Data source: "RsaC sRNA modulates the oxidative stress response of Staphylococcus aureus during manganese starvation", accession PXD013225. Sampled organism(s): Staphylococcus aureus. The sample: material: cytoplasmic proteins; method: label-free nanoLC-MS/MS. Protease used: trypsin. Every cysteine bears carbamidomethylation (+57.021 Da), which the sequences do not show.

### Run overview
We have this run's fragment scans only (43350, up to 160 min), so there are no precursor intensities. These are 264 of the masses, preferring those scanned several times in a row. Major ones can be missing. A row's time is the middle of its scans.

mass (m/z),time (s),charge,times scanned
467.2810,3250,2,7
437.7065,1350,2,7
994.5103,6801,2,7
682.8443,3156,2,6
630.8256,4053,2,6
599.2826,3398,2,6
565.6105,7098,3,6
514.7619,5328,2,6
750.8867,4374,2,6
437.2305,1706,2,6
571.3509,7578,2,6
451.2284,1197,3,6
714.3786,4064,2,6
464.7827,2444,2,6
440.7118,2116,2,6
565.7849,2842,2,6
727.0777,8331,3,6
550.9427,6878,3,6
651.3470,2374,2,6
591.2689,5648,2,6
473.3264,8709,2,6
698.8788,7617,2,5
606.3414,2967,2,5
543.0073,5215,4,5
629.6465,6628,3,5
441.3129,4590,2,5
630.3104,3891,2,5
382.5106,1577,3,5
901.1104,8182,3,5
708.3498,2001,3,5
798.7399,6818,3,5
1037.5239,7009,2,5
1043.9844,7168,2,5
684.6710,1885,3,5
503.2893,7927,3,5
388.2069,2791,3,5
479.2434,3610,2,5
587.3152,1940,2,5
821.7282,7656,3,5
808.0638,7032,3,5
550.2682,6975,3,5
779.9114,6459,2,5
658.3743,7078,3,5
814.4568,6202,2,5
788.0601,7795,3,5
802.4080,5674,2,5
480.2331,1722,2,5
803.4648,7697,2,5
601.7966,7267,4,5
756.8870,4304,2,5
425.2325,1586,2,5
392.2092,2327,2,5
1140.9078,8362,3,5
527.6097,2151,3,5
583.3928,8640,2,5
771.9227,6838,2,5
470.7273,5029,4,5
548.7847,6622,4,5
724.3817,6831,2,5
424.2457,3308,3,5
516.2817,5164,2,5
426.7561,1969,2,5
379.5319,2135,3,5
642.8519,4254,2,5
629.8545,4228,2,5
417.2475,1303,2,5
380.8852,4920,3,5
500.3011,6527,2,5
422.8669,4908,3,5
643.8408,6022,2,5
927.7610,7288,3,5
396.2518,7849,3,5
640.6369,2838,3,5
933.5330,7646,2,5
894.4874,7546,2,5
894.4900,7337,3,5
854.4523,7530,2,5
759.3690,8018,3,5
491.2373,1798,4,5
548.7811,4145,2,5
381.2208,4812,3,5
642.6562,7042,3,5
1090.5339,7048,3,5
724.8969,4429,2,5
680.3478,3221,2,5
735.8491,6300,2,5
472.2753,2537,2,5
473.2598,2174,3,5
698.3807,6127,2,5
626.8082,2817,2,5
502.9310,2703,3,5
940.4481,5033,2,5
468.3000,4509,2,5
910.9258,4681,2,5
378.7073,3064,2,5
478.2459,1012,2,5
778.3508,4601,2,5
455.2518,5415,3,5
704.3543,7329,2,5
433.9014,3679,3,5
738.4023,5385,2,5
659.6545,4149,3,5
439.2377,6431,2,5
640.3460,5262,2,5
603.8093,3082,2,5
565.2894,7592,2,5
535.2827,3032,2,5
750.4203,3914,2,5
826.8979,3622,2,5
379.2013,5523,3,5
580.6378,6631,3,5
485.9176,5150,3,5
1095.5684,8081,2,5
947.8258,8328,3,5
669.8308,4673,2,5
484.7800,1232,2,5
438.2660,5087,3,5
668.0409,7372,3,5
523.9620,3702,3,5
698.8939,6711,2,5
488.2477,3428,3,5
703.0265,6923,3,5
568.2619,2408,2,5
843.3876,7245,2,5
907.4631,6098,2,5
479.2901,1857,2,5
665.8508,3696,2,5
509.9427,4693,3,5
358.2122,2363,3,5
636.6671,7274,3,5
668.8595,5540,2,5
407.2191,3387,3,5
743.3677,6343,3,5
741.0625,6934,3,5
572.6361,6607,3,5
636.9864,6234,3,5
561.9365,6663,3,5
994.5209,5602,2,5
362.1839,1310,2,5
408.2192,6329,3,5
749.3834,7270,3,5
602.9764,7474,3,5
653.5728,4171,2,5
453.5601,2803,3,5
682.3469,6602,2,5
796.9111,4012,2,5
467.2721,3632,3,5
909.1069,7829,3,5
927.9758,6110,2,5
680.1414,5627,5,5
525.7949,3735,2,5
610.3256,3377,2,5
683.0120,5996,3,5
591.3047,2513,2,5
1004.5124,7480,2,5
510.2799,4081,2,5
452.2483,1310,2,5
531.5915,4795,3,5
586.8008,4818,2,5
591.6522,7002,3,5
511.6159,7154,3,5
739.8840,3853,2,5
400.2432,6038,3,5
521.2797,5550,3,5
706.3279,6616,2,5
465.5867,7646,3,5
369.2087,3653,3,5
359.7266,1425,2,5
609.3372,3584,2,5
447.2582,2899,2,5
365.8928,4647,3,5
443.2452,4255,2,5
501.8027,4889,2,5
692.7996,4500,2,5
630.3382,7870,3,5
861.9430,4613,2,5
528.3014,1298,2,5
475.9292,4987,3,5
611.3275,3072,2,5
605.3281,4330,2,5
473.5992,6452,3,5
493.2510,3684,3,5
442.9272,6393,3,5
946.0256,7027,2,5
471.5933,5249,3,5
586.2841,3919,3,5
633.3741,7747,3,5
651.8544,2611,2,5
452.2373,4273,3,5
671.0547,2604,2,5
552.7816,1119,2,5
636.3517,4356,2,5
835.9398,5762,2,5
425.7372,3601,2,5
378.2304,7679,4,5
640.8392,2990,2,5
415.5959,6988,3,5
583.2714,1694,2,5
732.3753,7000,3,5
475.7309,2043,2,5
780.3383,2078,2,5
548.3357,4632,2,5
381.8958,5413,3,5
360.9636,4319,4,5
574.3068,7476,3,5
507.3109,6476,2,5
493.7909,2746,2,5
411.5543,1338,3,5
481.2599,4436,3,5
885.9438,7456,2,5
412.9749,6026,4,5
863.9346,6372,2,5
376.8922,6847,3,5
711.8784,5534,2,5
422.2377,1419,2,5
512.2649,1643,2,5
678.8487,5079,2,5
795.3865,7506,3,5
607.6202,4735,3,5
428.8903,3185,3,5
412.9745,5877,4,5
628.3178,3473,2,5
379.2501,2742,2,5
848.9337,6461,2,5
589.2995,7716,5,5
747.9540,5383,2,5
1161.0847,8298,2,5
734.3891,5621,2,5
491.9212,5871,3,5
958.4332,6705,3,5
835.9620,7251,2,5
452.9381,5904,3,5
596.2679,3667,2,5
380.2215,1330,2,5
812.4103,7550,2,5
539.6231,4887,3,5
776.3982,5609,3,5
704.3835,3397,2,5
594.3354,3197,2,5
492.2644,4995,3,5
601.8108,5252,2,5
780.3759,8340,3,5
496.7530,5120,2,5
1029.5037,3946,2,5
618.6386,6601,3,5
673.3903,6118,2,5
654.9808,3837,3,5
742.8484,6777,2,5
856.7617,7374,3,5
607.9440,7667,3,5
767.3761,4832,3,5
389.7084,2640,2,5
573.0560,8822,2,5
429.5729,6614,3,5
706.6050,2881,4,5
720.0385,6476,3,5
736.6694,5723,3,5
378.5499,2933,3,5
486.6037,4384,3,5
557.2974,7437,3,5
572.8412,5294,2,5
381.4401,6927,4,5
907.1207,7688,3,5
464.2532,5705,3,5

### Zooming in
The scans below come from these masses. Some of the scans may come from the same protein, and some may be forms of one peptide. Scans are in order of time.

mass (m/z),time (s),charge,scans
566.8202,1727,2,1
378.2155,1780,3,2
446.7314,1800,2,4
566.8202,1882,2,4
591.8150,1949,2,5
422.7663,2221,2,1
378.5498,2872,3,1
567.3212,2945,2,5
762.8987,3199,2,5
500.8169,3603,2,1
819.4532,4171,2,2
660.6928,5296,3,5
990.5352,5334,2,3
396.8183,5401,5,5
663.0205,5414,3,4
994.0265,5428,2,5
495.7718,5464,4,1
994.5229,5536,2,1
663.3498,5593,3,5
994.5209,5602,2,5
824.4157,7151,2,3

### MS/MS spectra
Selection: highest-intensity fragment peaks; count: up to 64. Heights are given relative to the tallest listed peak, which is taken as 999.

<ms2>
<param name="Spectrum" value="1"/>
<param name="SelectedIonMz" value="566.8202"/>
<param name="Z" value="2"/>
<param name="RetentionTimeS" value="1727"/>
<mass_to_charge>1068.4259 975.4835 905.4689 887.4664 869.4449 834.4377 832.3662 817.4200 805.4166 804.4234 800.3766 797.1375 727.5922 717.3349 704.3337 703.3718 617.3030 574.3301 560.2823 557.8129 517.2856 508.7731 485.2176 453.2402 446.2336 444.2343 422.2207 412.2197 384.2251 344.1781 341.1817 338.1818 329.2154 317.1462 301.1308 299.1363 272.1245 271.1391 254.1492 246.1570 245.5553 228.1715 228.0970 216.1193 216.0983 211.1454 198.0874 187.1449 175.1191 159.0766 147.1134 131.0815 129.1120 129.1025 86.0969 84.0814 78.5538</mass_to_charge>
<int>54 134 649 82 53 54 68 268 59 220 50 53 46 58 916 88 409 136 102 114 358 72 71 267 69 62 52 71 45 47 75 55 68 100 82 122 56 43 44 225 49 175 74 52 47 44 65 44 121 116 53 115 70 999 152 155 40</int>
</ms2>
Rank 1: VKTTEKAEAR - near certain
Protein: Small ribosomal subunit protein bS20 (rpsT, Q99TR3)
Matched peaks: y1 175.12, y2 246.16, y4 446.23, y5 574.33, y6 703.37, y7 804.42, y8 905.47, y8^2 453.24, y9^2 517.29, b2 228.17, b3 329.22, b8 887.47, y8-18^2 444.23, y9-17^2 508.77, b2-17 211.15, precursor-18^2 557.81, internal AEA 272.12, K-17 immonium 84.08, R immonium 129.11
Probably mixed in: ASGTLSGGEAQR [z=2] - b2 159.08, b3 216.10, b4 317.15, y5 560.28, y6 617.30, y7 704.33, y8 817.42, y10 975.48

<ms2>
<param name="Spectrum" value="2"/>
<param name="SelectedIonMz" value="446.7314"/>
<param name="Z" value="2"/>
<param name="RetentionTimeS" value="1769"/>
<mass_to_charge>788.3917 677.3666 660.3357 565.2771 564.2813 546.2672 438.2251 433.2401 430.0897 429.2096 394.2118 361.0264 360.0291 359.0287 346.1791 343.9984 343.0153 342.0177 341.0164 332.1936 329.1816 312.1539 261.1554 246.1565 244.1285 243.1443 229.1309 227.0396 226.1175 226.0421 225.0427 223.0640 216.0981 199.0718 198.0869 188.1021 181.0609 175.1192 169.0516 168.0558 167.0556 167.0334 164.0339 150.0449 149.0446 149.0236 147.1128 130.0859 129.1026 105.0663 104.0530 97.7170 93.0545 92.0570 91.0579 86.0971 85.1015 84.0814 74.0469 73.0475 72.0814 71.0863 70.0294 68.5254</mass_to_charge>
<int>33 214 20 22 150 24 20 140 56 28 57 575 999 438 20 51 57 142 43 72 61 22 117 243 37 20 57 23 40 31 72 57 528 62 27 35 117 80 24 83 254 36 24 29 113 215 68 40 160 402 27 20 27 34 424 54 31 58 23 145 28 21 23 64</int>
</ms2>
Rank 1: SQLMTANK - near certain
Protein: Small ribosomal subunit protein bS20 (rpsT, Q99TR3)
Matched peaks: y1 147.11, y2 261.16, y3 332.19, y4 433.24, y5 564.28, y6 677.37, b2 216.10, b3 329.18, y1-18 129.10, y1-17 130.09, y2-18 243.14, y2-17 244.13, y5-18 546.27, y6-17 660.34, y7-17 788.39, y7-18^2 394.21, b2-18 198.09, b2-17 199.07, b3-17 312.15, a2 188.10, internal LMT 346.18, K-17 immonium 84.08, L/I immonium 86.10, M immonium 104.05

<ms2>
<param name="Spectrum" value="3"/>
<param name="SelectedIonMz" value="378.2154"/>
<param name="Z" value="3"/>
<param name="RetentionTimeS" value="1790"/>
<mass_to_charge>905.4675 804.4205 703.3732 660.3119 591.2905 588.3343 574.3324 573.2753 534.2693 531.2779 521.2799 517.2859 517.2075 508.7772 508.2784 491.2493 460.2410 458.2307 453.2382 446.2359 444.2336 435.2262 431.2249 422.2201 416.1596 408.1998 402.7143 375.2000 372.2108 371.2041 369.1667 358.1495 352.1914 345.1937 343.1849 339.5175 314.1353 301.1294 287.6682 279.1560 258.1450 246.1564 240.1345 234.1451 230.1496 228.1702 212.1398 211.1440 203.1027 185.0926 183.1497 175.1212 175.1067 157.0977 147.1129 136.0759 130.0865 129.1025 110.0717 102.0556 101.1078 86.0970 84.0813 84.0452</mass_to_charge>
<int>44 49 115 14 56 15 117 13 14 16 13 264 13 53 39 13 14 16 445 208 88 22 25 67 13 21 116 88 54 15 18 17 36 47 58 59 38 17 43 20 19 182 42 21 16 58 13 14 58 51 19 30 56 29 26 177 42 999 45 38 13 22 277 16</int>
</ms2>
Same neutral mass as scan 1, in a different charge state. Shared peaks include scan 1's y2, y4, y5, y6, y7, y8, y8^2 and y9^2.
Rank 1: VKTTEKAEAR - near certain
Protein: Small ribosomal subunit protein bS20 (rpsT, Q99TR3)
Matched peaks: y1 175.12, y2 246.16, y3 375.20, y4 446.24, y5 574.33, y5^2 287.67, y6 703.37, y6^2 352.19, y7 804.42, y7^2 402.71, y8 905.47, y8^2 453.24, y9^2 517.29, y9^3 345.19, b2 228.17, y5-17^2 279.16, y6-18^2 343.18, y8-18^2 444.23, y9-18^2 508.28, y9-17^2 508.78, b2-17 211.14, precursor-18^3 372.21, internal TT-28 175.11, internal TT-18 185.09, internal TT 203.10, internal KT-18 212.14, internal KT 230.15, internal EK-18 240.13, internal EK 258.15, internal KTTE 460.24, E-18 immonium 84.05, K-17 immonium 84.08, K immonium 101.11, E immonium 102.06

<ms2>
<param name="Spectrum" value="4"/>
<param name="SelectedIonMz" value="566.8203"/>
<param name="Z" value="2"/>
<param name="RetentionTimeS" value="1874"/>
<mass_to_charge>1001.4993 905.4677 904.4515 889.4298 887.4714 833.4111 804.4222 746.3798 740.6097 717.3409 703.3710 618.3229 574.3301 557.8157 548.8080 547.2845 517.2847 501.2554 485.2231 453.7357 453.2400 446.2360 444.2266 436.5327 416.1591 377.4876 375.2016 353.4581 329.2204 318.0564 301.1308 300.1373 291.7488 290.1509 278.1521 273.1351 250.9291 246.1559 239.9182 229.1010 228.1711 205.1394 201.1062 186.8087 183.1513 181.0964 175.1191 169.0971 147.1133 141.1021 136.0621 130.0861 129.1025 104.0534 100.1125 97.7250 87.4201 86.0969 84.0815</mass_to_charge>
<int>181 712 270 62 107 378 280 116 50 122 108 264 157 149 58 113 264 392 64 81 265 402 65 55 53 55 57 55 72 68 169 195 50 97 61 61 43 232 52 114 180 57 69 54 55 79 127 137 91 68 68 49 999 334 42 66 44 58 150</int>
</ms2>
Same precursor as scan 1, but 2 min later. Recurring here: that scan's y2, y4, y5, y6, y7, y8, y8^2 and y9^2.
Rank 1: VKTTEKAEAR - near certain
Protein: Small ribosomal subunit protein bS20 (rpsT, Q99TR3)
Matched peaks: y1 175.12, y2 246.16, y3 375.20, y4 446.24, y5 574.33, y6 703.37, y7 804.42, y8 905.47, y8^2 453.24, y9^2 517.28, b2 228.17, b3 329.22, precursor-18^2 557.82, K-17 immonium 84.08
Probably mixed in: MPASQATPSSR [z=2] - b2 229.10, b3 300.14, y5 547.28, y6 618.32, y7 746.38, y8 833.41, y9 904.45, y10 1001.50

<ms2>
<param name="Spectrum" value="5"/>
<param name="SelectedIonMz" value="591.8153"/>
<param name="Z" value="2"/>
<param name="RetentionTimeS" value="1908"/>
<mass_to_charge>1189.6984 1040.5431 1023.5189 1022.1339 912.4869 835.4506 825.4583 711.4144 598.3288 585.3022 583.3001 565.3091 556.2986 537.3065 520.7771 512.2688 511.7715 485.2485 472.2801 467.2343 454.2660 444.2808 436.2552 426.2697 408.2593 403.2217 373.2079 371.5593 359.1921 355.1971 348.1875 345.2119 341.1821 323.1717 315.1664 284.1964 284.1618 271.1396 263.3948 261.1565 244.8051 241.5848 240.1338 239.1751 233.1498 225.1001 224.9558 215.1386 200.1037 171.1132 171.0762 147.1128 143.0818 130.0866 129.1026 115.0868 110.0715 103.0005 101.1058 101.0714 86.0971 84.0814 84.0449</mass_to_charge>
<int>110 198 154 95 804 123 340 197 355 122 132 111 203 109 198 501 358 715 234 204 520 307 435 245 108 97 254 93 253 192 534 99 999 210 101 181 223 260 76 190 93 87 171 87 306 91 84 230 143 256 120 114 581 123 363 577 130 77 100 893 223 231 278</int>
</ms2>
Rank 1: AAQSNLIHSNK - near certain
Protein: Small ribosomal subunit protein bS20 (rpsT, Q99TR3)
Matched peaks: y1 147.11, y2 261.16, y3 348.19, y4 485.25, y5 598.33, y6 711.41, y7 825.46, y8 912.49, y9 1040.54, y9^2 520.78, y10^2 556.30, b2 143.08, b3 271.14, b6 585.30, b8 835.45, y1-18 129.10, y1-17 130.09, y4-18 467.23, y9-17 1023.52, y9-18^2 511.77, y9-17^2 512.27, a2 115.09, precursor-17^2 583.30, internal AQ 200.10, internal HS 225.10, internal SNL 315.17, Q-17 immonium 84.04, K-17 immonium 84.08, L/I immonium 86.10, Q immonium 101.07, K immonium 101.11, H immonium 110.07

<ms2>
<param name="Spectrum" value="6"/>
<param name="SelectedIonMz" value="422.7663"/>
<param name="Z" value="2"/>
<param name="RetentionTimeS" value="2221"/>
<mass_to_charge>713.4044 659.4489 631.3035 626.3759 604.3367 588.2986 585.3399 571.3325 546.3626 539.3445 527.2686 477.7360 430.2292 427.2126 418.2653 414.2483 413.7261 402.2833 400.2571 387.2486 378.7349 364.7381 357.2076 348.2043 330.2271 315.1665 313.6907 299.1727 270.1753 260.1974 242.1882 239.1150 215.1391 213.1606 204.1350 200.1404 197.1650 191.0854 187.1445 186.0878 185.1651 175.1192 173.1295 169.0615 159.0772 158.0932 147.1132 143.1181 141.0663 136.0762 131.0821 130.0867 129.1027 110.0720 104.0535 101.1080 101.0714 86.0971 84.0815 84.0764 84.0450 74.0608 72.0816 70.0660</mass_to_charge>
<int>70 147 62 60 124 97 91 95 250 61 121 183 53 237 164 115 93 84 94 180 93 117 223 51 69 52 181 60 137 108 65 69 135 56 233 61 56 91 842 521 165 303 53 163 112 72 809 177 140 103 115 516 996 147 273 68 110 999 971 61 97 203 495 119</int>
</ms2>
Rank 1: ANIKSAIK - near certain
Protein: Small ribosomal subunit protein bS20 (rpsT, Q99TR3)
Matched peaks: y1 147.11, y2 260.20, y4 418.27, y5 546.36, y6 659.45, y6^2 330.23, y7^2 387.25, b2 186.09, b3 299.17, b6 585.34, y1-18 129.10, y1-17 130.09, y2-18 242.19, y4-18 400.26, y7-17^2 378.73, b2-17 169.06, a2 158.09, K-17 immonium 84.08, L/I immonium 86.10, K immonium 101.11

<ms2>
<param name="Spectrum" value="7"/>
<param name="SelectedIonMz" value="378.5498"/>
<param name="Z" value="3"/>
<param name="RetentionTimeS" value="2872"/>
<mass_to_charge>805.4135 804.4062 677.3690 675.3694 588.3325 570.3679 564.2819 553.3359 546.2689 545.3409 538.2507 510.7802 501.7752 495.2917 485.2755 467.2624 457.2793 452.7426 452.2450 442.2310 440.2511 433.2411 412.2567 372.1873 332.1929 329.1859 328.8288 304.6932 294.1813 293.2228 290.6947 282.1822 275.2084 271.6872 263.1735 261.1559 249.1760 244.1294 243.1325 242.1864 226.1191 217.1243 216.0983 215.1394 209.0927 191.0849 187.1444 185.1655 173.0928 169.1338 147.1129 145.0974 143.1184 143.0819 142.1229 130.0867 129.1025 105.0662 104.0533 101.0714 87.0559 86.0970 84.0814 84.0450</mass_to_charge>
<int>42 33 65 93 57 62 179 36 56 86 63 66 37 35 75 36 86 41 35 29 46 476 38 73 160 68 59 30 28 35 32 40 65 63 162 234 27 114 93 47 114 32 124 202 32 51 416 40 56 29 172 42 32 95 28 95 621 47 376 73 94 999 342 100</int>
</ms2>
Compared with scan 2, the neutral mass is about 241.18 Da heavier. Recurring here: that scan's y1, y2, y3, y4, y5 and y6. Moved by the same mass: that scan's b2 to 457.28 (b4 here).
Rank 1: IKSQLMTANK - near certain
Protein: Small ribosomal subunit protein bS20 (rpsT, Q99TR3)
Matched peaks: y1 147.11, y2 261.16, y3 332.19, y4 433.24, y4^2 217.12, y5 564.28, y6 677.37, y9^2 510.78, b2 242.19, b4 457.28, y1-18 129.10, y1-17 130.09, y2-17 244.13, y5-18 546.27, y9-18^2 501.78, b4-17 440.25, b5-17 553.34, internal TA-28 145.10, internal TA 173.09, internal SQ 216.10, Q-17 immonium 84.05, K-17 immonium 84.08, L/I immonium 86.10, N immonium 87.06, Q immonium 101.07, M immonium 104.05

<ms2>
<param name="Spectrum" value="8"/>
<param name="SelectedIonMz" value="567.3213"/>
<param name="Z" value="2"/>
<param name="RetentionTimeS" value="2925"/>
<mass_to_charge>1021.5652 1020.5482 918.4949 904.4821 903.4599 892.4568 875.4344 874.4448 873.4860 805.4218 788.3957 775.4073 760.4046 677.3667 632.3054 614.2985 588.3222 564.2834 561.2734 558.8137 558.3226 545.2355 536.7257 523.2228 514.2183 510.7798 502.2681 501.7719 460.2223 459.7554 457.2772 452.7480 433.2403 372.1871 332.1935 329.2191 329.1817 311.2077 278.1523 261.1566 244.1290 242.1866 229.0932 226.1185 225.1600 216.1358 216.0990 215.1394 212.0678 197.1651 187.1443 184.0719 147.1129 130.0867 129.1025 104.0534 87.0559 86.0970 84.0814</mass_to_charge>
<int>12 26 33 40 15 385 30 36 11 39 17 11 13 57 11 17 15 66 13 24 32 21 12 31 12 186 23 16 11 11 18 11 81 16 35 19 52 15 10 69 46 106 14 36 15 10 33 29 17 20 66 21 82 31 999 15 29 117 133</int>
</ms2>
Same neutral mass as scan 7, in a different charge state. Recurring here: that scan's b4, y1, y2, y3, y4, y5, y6 and y9^2.
Rank 1: IKSQLMTANK - near certain
Protein: Small ribosomal subunit protein bS20 (rpsT, Q99TR3)
Matched peaks: y1 147.11, y2 261.16, y3 332.19, y4 433.24, y5 564.28, y6 677.37, y7 805.42, y8 892.46, y9 1020.55, y9^2 510.78, b2 242.19, b3 329.22, b4 457.28, b8 873.49, y1-18 129.10, y1-17 130.09, y2-17 244.13, y7-17 788.40, y8-18 874.44, y8-17 875.43, y9-18^2 501.77, y9-17^2 502.27, b2-17 225.16, b3-18 311.21, precursor-17^2 558.81, internal SQ 216.10, internal KS 216.14, internal SQL 329.18, internal SQLM 460.22, K-17 immonium 84.08, L/I immonium 86.10, N immonium 87.06, M immonium 104.05

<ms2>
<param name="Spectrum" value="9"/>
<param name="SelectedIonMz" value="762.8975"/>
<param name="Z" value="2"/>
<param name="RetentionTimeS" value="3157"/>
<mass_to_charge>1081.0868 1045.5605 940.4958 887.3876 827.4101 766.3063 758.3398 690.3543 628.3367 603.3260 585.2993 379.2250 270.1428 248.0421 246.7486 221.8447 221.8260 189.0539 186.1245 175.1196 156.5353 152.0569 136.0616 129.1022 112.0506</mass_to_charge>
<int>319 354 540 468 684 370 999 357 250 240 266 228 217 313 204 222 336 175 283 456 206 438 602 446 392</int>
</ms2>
Compared with scan 5, the neutral mass is about 342.16 Da heavier. The peaks in common include scan 5's b6. Shifted by that mass: scan 5's y2 to 603.33 (y5 here), y3 to 690.35 (y6 here), y4 to 827.41 (y7 here), y5 to 940.50 (y8 here).
Rank 1: AAQSNLIHSNKADR - very likely
Protein: Small ribosomal subunit protein bS20 (rpsT, Q99TR3)
Matched peaks: y1 175.12, y5 603.33, y6 690.35, y7 827.41, y8 940.50, b6 585.30

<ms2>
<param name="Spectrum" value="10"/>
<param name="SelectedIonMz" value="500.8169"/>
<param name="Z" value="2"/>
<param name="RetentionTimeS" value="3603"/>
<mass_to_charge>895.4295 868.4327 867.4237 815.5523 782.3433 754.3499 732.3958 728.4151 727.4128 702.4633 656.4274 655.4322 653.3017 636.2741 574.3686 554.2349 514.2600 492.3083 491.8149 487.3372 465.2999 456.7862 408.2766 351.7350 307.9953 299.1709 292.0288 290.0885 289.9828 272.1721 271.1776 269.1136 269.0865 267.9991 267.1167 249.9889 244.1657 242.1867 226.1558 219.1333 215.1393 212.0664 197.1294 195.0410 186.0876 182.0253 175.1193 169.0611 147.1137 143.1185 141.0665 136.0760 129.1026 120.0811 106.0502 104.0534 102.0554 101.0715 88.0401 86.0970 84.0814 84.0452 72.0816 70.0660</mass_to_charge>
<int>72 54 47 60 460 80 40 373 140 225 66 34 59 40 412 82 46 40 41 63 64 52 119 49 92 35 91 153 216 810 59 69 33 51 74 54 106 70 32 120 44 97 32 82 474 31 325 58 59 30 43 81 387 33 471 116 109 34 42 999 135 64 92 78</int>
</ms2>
Compared with scan 6, the neutral mass is about 156.10 Da heavier. The peaks in common include that scan's b2 and b3. Moved by the same mass, divided by the ion's charge: that scan's y4 to 574.37 (y5 here), y5 to 702.46 (y6 here), y6 to 815.55 (y7 here), y6^2 to 408.28 (y7^2 here), y7^2 to 465.30 (y8^2 here).
Rank 1: ANIKSAIKR - near certain
Protein: Small ribosomal subunit protein bS20 (rpsT, Q99TR3)
Matched peaks: y1 175.12, y4 487.34, y5 574.37, y6 702.46, y6^2 351.74, y7 815.55, y7^2 408.28, y8^2 465.30, b2 186.09, b3 299.17, y8-17^2 456.79, b2-17 169.06, a3 271.18, precursor-18^2 491.81, precursor-17^2 492.31, K-17 immonium 84.08, L/I immonium 86.10

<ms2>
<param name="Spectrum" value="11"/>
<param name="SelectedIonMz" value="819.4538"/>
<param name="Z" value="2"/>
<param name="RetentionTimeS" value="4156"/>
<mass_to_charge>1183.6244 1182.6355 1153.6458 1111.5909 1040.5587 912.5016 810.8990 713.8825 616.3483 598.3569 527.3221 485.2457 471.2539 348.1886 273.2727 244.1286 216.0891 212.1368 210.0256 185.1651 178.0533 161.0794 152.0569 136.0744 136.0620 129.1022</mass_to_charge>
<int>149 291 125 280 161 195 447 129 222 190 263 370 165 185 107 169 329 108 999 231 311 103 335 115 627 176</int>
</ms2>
Relative to scan 5, this peptide measures about 455.28 Da heavier. The peaks in common include scan 5's y3, y4 and y8. Shifted by that mass: scan 5's b2 to 598.36 (b6 here), b6 to 1040.56 (b10 here).
Rank 1: LVDKAAQSNLIHSNK - near certain
Protein: Small ribosomal subunit protein bS20 (rpsT, Q99TR3)
Matched peaks: y3 348.19, y4 485.25, y8 912.50, y10 1111.59, y11 1182.64, b5 527.32, b6 598.36, b10 1040.56, b11 1153.65, y1-18 129.10, y2-17 244.13, a2 185.17

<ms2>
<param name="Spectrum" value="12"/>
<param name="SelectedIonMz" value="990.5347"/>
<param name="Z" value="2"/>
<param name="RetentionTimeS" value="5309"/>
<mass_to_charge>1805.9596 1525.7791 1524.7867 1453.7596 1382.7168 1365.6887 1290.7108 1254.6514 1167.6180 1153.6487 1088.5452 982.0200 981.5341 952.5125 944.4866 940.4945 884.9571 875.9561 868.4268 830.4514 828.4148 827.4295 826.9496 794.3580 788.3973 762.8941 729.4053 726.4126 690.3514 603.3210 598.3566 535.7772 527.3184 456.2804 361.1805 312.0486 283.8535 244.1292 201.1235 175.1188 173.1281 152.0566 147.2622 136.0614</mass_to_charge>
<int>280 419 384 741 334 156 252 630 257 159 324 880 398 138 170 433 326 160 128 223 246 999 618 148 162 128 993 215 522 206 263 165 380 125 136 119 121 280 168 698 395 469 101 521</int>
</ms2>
Against scan 11, this peptide measures about 342.16 Da heavier. Shared peaks include that scan's b5, b6 and b11. Moved by the same mass: that scan's y3 to 690.35 (y6 here), y8 to 1254.65 (y11 here), y10 to 1453.76 (y13 here), y11 to 1524.79 (y14 here).
Rank 1: LVDKAAQSNLIHSNKADR - near certain
Protein: Small ribosomal subunit protein bS20 (rpsT, Q99TR3)
Matched peaks: y1 175.12, y3 361.18, y5 603.32, y6 690.35, y8 940.49, y10 1167.62, y11 1254.65, y12 1382.72, y13 1453.76, y14 1524.79, y14^2 762.89, y15^2 826.95, b4 456.28, b5 527.32, b6 598.36, b7 726.41, b11 1153.65, b12 1290.71, b17 1805.96, y12-17 1365.69, y16-17^2 875.96, precursor-18^2 981.53, precursor-17^2 982.02, internal DK 244.13, y14+i 1525.78

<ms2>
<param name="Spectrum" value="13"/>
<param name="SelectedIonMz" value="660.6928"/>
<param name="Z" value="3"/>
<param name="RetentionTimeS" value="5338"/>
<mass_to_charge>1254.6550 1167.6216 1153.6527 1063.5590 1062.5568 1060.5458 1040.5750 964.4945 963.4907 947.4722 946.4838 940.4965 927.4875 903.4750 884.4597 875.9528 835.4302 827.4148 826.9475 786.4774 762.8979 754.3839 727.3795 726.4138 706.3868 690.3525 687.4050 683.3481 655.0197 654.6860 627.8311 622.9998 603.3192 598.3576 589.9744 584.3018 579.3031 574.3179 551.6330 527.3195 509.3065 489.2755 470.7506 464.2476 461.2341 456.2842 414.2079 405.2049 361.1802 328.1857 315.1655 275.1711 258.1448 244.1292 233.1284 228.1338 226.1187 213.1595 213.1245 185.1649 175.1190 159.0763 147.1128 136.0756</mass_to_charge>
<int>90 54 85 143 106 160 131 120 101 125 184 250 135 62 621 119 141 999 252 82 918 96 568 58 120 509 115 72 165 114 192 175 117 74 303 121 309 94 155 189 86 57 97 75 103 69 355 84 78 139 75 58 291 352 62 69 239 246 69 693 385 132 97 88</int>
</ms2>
Same neutral mass as scan 12, in a different charge state and at about the same time. The peaks in common include scan 12's y3, y5, y6, y8, y10, y11, y14^2 and y15^2.
Rank 1: LVDKAAQSNLIHSNKADR - near certain
Protein: Small ribosomal subunit protein bS20 (rpsT, Q99TR3)
Matched peaks: y1 175.12, y3 361.18, y4 489.28, y5 603.32, y6 690.35, y7 827.41, y7^2 414.21, y8 940.50, y8^2 470.75, y10 1167.62, y11 1254.66, y11^2 627.83, y13^2 727.38, y14^2 762.90, y15^2 826.95, y15^3 551.63, y16^2 884.46, y16^3 589.97, y17^3 623.00, b2 213.16, b3 328.19, b4 456.28, b5 527.32, b6 598.36, b7 726.41, b9 927.49, b9^2 464.25, b10 1040.58, b11 1153.65, b17^2 903.48, y7-18^2 405.20, y12-17^2 683.35, y14-17^2 754.38, y16-17^2 875.95, b5-18 509.31, a2 185.16, precursor-18^3 654.69, precursor-17^3 655.02, internal NL 228.13, internal DK 244.13, internal DKA 315.17

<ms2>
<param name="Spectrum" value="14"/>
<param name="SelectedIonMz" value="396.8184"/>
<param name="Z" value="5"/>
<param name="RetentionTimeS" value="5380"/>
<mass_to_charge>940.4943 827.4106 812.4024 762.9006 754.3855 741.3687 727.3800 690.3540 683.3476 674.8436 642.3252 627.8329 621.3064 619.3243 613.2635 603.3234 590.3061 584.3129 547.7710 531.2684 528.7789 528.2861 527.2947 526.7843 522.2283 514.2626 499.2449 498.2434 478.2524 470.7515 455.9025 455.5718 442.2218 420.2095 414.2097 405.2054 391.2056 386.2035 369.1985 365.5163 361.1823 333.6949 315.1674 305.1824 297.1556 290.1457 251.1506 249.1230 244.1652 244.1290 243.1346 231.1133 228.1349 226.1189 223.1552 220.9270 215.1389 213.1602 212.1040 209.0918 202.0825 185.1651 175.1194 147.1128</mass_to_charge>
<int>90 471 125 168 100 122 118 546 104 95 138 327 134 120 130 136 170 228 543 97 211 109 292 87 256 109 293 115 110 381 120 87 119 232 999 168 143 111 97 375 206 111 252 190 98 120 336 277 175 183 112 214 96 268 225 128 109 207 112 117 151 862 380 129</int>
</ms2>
Same neutral mass as scan 12, at another charge. The peaks in common include scan 12's y1, y3, y5, y6, y8 and y14^2.
Rank 1: LVDKAAQSNLIHSNKADR - near certain
Protein: Small ribosomal subunit protein bS20 (rpsT, Q99TR3)
Matched peaks: y1 175.12, y2 290.15, y3 361.18, y5 603.32, y6 690.35, y7 827.41, y7^2 414.21, y8 940.49, y8^2 470.75, y9^2 527.29, y10^2 584.31, y11^2 627.83, y13^2 727.38, y14^2 762.90, b2 213.16, y7-18^2 405.21, y11-17^2 619.32, y12-17^2 683.35, y14-17^2 754.39, a2 185.17, internal SN 202.08, internal IH-28 223.16, internal NL 228.13, internal DK 244.13, internal IH 251.15, internal DKA 315.17, internal DKAA 386.20

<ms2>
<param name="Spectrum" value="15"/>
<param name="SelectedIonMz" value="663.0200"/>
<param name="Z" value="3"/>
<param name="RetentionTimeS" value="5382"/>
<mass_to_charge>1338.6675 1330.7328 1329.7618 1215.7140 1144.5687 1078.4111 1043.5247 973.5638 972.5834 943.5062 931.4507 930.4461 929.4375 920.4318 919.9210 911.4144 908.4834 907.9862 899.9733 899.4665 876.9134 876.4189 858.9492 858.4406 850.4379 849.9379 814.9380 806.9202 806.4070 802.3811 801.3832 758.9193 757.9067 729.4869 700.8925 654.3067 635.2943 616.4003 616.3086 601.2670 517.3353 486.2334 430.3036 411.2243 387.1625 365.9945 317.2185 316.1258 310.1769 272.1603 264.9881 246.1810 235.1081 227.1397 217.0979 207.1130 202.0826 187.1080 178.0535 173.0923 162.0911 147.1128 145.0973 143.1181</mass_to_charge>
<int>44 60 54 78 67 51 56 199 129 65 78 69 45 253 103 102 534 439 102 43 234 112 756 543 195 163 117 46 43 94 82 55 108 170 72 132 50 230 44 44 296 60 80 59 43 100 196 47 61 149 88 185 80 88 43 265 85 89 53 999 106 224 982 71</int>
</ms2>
Rank 1: TAVSNNADNKNELVSLAVK - near certain
Protein: Small ribosomal subunit protein bS20 (rpsT, Q99TR3)
Matched peaks: y1 147.11, y2 246.18, y3 317.22, y4 430.30, y5 517.34, y6 616.40, y7 729.49, y9 972.58, y13^2 700.89, y14^2 757.91, y15^2 814.94, y16^2 858.44, y17^2 907.99, y18^2 943.51, b2 173.09, b3 272.16, y16-17^2 849.94, y17-17^2 899.47, a2 145.10, internal VS 187.11, internal SN 202.08, internal SNN 316.13, internal SNNA 387.16, internal NKNE 486.23, y16-17^2+i 850.44, y16^2+i 858.95, y17^2+i 908.48
Probably mixed in: FSGGNNAGHTIQFGGETYK [z=3] - b2 235.11, y2 310.18, y3 411.22, y6 654.31, y7 801.38, y8 929.44

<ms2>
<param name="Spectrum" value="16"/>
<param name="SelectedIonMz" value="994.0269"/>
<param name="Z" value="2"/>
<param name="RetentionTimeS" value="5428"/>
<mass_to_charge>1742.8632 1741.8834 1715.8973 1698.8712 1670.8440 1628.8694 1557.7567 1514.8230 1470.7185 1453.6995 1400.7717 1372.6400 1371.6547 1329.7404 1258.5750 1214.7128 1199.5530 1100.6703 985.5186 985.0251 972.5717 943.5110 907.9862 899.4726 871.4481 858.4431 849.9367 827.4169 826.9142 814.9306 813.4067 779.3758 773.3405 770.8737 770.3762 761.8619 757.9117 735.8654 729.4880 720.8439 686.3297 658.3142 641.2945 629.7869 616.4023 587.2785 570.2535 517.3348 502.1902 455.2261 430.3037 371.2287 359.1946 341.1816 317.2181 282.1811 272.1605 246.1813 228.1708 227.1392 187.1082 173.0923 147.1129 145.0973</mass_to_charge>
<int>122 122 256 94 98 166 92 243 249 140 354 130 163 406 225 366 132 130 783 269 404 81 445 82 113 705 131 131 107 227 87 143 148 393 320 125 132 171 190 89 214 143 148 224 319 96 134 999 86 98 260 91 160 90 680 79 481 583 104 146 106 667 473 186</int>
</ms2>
Same neutral mass as scan 15, at another charge. The peaks in common include scan 15's y6, y7, y9, y14^2, y15^2, y16^2, y17^2 and y18^2.
Rank 1: TAVSNNADNKNELVSLAVK - near certain
Protein: Small ribosomal subunit protein bS20 (rpsT, Q99TR3)
Matched peaks: y1 147.11, y2 246.18, y3 317.22, y4 430.30, y5 517.33, y6 616.40, y7 729.49, y9 972.57, y10 1100.67, y11 1214.71, y12 1329.74, y13 1400.77, y14 1514.82, y14^2 757.91, y15 1628.87, y15^2 814.93, y16 1715.90, y16^2 858.44, y17^2 907.99, y18^2 943.51, b2 173.09, b3 272.16, b4 359.19, b6 587.28, b7 658.31, b8 773.34, b12 1258.58, b12^2 629.79, b13 1371.65, b13^2 686.33, b14 1470.72, b14^2 735.87, b15 1557.76, b15^2 779.38, b16 1670.84, b17 1741.88, b17^2 871.45, y2-18 228.17, y16-17 1698.87, y16-17^2 849.94, y17-17^2 899.47, b4-18 341.18, b5-18 455.23, b6-17 570.25, b7-17 641.29, b14-17 1453.70, b15-18^2 770.38, b15-17^2 770.87, b16-18^2 826.91, b16-17^2 827.42, a2 145.10, precursor-18^2 985.03, precursor-17^2 985.52, internal VS 187.11, internal VSLA 371.23

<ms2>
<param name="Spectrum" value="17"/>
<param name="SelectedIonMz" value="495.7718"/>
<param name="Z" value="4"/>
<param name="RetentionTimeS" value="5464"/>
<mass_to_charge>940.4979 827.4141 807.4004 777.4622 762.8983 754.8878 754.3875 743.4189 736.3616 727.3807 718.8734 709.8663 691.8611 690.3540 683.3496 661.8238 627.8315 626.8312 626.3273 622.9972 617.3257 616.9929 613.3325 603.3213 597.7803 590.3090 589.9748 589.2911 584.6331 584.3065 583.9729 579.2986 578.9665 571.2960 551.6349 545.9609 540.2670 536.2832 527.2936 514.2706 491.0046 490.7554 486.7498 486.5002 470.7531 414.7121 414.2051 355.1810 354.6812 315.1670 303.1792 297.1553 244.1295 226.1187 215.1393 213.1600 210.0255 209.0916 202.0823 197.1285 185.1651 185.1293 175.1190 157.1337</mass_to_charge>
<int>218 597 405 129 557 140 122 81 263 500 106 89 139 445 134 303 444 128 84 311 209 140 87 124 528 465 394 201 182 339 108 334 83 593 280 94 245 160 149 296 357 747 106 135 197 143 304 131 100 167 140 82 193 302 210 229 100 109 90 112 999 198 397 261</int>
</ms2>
Same neutral mass as scan 13, at another charge, but 2 min later. The peaks in common include that scan's y8, y8^2, y11^2, y13^2, y14^2, y15^3, y16^3 and y17^3.
Rank 1: LVDKAAQSNLIHSNKADR - near certain
Protein: Small ribosomal subunit protein bS20 (rpsT, Q99TR3)
Matched peaks: y1 175.12, y5 603.32, y6 690.35, y7 827.41, y8 940.50, y8^2 470.75, y9^2 527.29, y11^2 627.83, y12^2 691.86, y13^2 727.38, y14^2 762.90, y15^3 551.63, y16^3 589.97, y17^3 623.00, b2 213.16, y12-17^2 683.35, y13-17^2 718.87, y14-17^2 754.39, a2 185.17, internal SN 202.08, internal DK 244.13, internal DKA 315.17, y16^3+i 590.31, y14-17^2+i 754.89

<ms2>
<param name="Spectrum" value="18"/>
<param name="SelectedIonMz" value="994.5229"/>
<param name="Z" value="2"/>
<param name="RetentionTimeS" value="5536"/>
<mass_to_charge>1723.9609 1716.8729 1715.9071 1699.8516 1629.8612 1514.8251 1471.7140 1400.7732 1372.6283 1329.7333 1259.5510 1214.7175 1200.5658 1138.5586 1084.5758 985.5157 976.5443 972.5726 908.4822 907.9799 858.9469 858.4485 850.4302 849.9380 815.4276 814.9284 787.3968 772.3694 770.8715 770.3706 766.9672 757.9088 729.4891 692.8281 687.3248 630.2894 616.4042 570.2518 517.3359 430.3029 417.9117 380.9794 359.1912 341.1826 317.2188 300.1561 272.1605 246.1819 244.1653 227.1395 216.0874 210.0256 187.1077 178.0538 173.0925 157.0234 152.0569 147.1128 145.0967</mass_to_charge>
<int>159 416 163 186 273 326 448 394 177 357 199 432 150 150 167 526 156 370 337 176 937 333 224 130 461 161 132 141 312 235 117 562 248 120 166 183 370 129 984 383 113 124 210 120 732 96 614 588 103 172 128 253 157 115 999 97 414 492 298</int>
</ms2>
Relative to scan 16, this peptide measures about 0.99 Da heavier. Shared peaks include scan 16's y6, y7, y9, y11, y12, y13, y14 and y14^2. Moved by the same mass, divided by the ion's charge: that scan's b12 to 1259.55, b12^2 to 630.29, b13 to 1372.63, b14 to 1471.71, y15 to 1629.86.
Rank 1: TAVSN[+0.9840]NADNKNELVSLAVK - likely; alternatively TAVSNN[+0.9840]ADNKNELVSLAVK - long shot
Protein: Small ribosomal subunit protein bS20 (rpsT, Q99TR3)
Matched peaks, taking the likeliest candidate: y1 147.11, y2 246.18, y3 317.22, y4 430.30, y5 517.34, y6 616.40, y7 729.49, y9 972.57, y11 1214.72, y12 1329.73, y13 1400.77, y14 1514.83, y14^2 757.91, y15 1629.86, y15^2 815.43, y16 1716.87, y16^2 858.95, y17^2 908.48, b2 173.09, b3 272.16, b4 359.19, b12 1259.55, b12^2 630.29, b13 1372.63, b14 1471.71, y16-17 1699.85, y16-18^2 849.94, y16-17^2 850.43, b4-18 341.18, b6-18 570.25, b15-18^2 770.87, a2 145.10, a3 244.17, precursor-18^2 985.52, internal VS 187.11

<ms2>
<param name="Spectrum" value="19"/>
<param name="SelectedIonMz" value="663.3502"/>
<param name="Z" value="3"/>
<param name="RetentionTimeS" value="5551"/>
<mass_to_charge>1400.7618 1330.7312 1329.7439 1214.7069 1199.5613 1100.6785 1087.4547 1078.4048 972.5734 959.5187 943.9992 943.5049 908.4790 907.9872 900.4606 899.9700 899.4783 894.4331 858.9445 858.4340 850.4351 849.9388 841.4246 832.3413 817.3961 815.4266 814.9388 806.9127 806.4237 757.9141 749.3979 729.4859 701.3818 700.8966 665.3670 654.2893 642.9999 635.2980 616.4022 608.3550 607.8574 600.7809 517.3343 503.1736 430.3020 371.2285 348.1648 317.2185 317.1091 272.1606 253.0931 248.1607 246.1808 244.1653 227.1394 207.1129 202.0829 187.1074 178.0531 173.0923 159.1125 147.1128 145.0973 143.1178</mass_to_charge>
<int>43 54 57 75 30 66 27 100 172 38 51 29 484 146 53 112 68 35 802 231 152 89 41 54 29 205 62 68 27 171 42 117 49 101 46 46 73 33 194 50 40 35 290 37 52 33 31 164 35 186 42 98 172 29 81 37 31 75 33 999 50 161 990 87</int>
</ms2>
Against scan 16, the neutral mass is about 0.99 Da heavier. Shared peaks include scan 16's y6, y7, y9, y10, y11, y12, y13 and y14^2. Shifted by that mass, divided by the ion's charge: scan 16's y15^2 to 815.43, y16^2 to 858.94, y17^2 to 908.48, y18^2 to 944.00.
Rank 1: TAVSN[+0.9840]NADNKNELVSLAVK - very likely; alternatively TAVSNN[+0.9840]ADNKNELVSLAVK - long shot
Protein: Small ribosomal subunit protein bS20 (rpsT, Q99TR3)
Matched peaks, taking the likeliest candidate: y1 147.11, y2 246.18, y3 317.22, y3^2 159.11, y4 430.30, y5 517.33, y6 616.40, y7 729.49, y9 972.57, y10 1100.68, y11 1214.71, y11^2 607.86, y12 1329.74, y12^2 665.37, y13 1400.76, y13^2 700.90, y14^2 757.91, y15^2 815.43, y16^2 858.94, y17^2 908.48, y18^2 944.00, b2 173.09, b3 272.16, y14-17^2 749.40, y15-18^2 806.42, y15-17^2 806.91, y16-18^2 849.94, y16-17^2 850.44, y17-18^2 899.48, y17-17^2 899.97, a2 145.10, a3 244.17, internal VS 187.11, internal SN[+0.9840]N 317.11, internal VSLA 371.23, y11^2+i 608.36

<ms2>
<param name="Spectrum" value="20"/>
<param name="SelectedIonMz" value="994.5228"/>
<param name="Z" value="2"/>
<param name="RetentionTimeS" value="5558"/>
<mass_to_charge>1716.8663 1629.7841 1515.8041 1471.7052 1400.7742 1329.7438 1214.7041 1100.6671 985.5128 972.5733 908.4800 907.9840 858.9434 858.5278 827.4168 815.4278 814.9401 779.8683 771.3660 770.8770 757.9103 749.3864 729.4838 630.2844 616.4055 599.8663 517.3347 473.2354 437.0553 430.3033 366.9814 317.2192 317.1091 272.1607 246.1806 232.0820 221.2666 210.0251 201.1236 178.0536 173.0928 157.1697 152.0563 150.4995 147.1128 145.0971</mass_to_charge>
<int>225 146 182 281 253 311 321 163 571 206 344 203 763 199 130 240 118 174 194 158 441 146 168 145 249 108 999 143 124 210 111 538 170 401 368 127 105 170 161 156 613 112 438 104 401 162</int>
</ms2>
Same neutral mass as scan 19, in a different charge state and at about the same time. A modification may sit on another residue here, which would move the fragments between the two sites. Recurring here: scan 19's y9, y10, y11, y12, y13, y15^2, y16^2 and y17^2.
Rank 1: TAVSNN[+0.9840]ADNKNELVSLAVK - very likely
Protein: Small ribosomal subunit protein bS20 (rpsT, Q99TR3)
Matched peaks: y1 147.11, y2 246.18, y3 317.22, y4 430.30, y5 517.33, y6 616.41, y7 729.48, y8 858.53, y9 972.57, y10 1100.67, y11 1214.70, y12 1329.74, y13 1400.77, y14 1515.80, y15^2 815.43, y16 1716.87, y16^2 858.94, y17^2 908.48, b2 173.09, b3 272.16, b5 473.24, b12^2 630.28, b14 1471.71, b15^2 779.87, b15-17^2 771.37, b16-18^2 827.42, a2 145.10, precursor-18^2 985.51, internal SL 201.12, internal SNN[+0.9840] 317.11

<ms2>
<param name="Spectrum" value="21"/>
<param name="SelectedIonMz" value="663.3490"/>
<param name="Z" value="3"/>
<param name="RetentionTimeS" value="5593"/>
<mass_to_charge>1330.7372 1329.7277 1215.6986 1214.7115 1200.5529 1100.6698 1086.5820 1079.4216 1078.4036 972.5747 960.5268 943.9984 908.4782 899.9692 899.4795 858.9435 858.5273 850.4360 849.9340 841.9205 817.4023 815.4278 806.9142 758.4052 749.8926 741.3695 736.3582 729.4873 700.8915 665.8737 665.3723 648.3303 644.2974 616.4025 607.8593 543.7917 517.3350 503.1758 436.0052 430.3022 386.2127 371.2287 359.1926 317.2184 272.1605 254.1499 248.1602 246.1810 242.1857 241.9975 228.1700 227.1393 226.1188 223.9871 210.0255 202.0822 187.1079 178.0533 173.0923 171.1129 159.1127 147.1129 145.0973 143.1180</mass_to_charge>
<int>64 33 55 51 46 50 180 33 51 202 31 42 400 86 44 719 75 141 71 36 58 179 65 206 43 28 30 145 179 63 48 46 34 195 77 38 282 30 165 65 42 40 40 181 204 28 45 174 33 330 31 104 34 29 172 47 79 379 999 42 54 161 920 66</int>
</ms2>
Same precursor as scan 19. A modification may sit on another residue here, which would move the fragments between the two sites. Shared peaks include scan 19's y11^2, y12, y12^2, y13^2, y15^2, y16^2, y17^2 and y18^2.
Rank 1: TAVSNN[+0.9840]ADNKNELVSLAVK - very likely; alternatively TAVSN[+0.9840]NADNKNELVSLAVK - long shot
Protein: Small ribosomal subunit protein bS20 (rpsT, Q99TR3)
Matched peaks, taking the likeliest candidate: y1 147.11, y2 246.18, y3 317.22, y3^2 159.11, y4 430.30, y5 517.34, y6 616.40, y7 729.49, y8 858.53, y9 972.57, y10 1100.67, y11 1214.71, y11^2 607.86, y12 1329.73, y12^2 665.37, y13^2 700.89, y14^2 758.41, y15^2 815.43, y16^2 858.94, y17^2 908.48, y18^2 944.00, b2 173.09, b3 272.16, b4 359.19, b14^2 736.36, y2-18 228.17, y14-17^2 749.89, y15-17^2 806.91, y16-18^2 849.93, y16-17^2 850.44, y17-18^2 899.48, y17-17^2 899.97, b3-18 254.15, a2 145.10, internal AV-28 143.12, internal AV 171.11, internal VS 187.11, internal SN 202.08, internal VSLA 371.23, y12^2+i 665.87

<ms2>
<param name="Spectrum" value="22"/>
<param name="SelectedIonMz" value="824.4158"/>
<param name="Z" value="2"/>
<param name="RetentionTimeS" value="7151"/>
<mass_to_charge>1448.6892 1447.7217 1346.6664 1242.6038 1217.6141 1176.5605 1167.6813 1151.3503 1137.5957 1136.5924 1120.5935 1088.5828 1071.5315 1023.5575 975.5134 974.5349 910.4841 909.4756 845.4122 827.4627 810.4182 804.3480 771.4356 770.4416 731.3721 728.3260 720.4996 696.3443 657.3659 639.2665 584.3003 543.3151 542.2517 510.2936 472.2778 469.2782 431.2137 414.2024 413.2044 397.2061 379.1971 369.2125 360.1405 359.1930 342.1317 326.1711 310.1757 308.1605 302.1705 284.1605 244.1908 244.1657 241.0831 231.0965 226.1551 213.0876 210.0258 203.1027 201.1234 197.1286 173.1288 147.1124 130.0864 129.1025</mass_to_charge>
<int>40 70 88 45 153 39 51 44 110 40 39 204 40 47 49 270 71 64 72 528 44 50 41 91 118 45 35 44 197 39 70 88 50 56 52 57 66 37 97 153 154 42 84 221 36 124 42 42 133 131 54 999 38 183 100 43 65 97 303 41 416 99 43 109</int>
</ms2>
Rank 1: SLTEENFGLNAIDPK - near certain
Protein: Class I SAM-dependent rRNA methyltransferase (GQX37_03435, A0A850FWT4)
Matched peaks: y1 147.11, y2 244.17, y3 359.19, y4 472.28, y5 543.32, y6 657.37, y7 770.44, y8 827.46, y9 974.53, y10 1088.58, y11 1217.61, y12 1346.67, y13 1447.72, b2 201.12, b3 302.17, b4 431.21, b11 1176.56, y1-18 129.10, y1-17 130.09, y2-18 226.16, y10-17 1071.53, b3-18 284.16, b4-18 413.20, b5-18 542.25, b7-17 804.35, a2 173.13, internal TE-28 203.10, internal DP 213.09, internal TE 231.10, internal IDP 326.17, internal TEE-18 342.13, internal TEE 360.14, internal AIDP 397.21

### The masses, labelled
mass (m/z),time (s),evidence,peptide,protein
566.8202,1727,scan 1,VKTTEKAEAR,rpsT
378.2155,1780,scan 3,VKTTEKAEAR,rpsT
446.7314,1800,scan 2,SQLMTANK,rpsT
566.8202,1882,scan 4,VKTTEKAEAR,rpsT
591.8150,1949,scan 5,AAQSNLIHSNK,rpsT
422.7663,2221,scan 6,ANIKSAIK,rpsT
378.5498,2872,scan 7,IKSQLMTANK,rpsT
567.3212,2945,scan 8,IKSQLMTANK,rpsT
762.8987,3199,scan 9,AAQSNLIHSNKADR,rpsT
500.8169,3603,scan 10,ANIKSAIKR,rpsT
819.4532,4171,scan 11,LVDKAAQSNLIHSNK,rpsT
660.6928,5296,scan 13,LVDKAAQSNLIHSNKADR,rpsT
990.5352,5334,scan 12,LVDKAAQSNLIHSNKADR,rpsT
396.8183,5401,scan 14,LVDKAAQSNLIHSNKADR,rpsT
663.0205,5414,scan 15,TAVSNNADNKNELVSLAVK,rpsT
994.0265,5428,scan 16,TAVSNNADNKNELVSLAVK,rpsT
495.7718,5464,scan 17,LVDKAAQSNLIHSNKADR,rpsT
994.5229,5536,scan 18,TAVSN[+0.9840]NADNKNELVSLAVK (site uncertain),rpsT
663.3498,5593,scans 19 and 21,TAVSN[+0.9840]NADNKNELVSLAVK (site uncertain),rpsT
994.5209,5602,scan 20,TAVSNN[+0.9840]ADNKNELVSLAVK,rpsT
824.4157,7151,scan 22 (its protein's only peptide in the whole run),SLTEENFGLNAIDPK,Class I SAM-dependent rRNA methyltransferase (A0A850FWT4) (rests on one peptide)

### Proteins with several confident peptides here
- Scans 1, 2, 3, 4, 5, 6, 7, 8, 9, 10, 11, 12, 13, 14, 15, 16, 17, 18, 19, 20 and 21: 10 peptides of Small ribosomal subunit protein bS20 (rpsT, Q99TR3). These scans cover residues 2-20 and 37-83 of its 83 residues.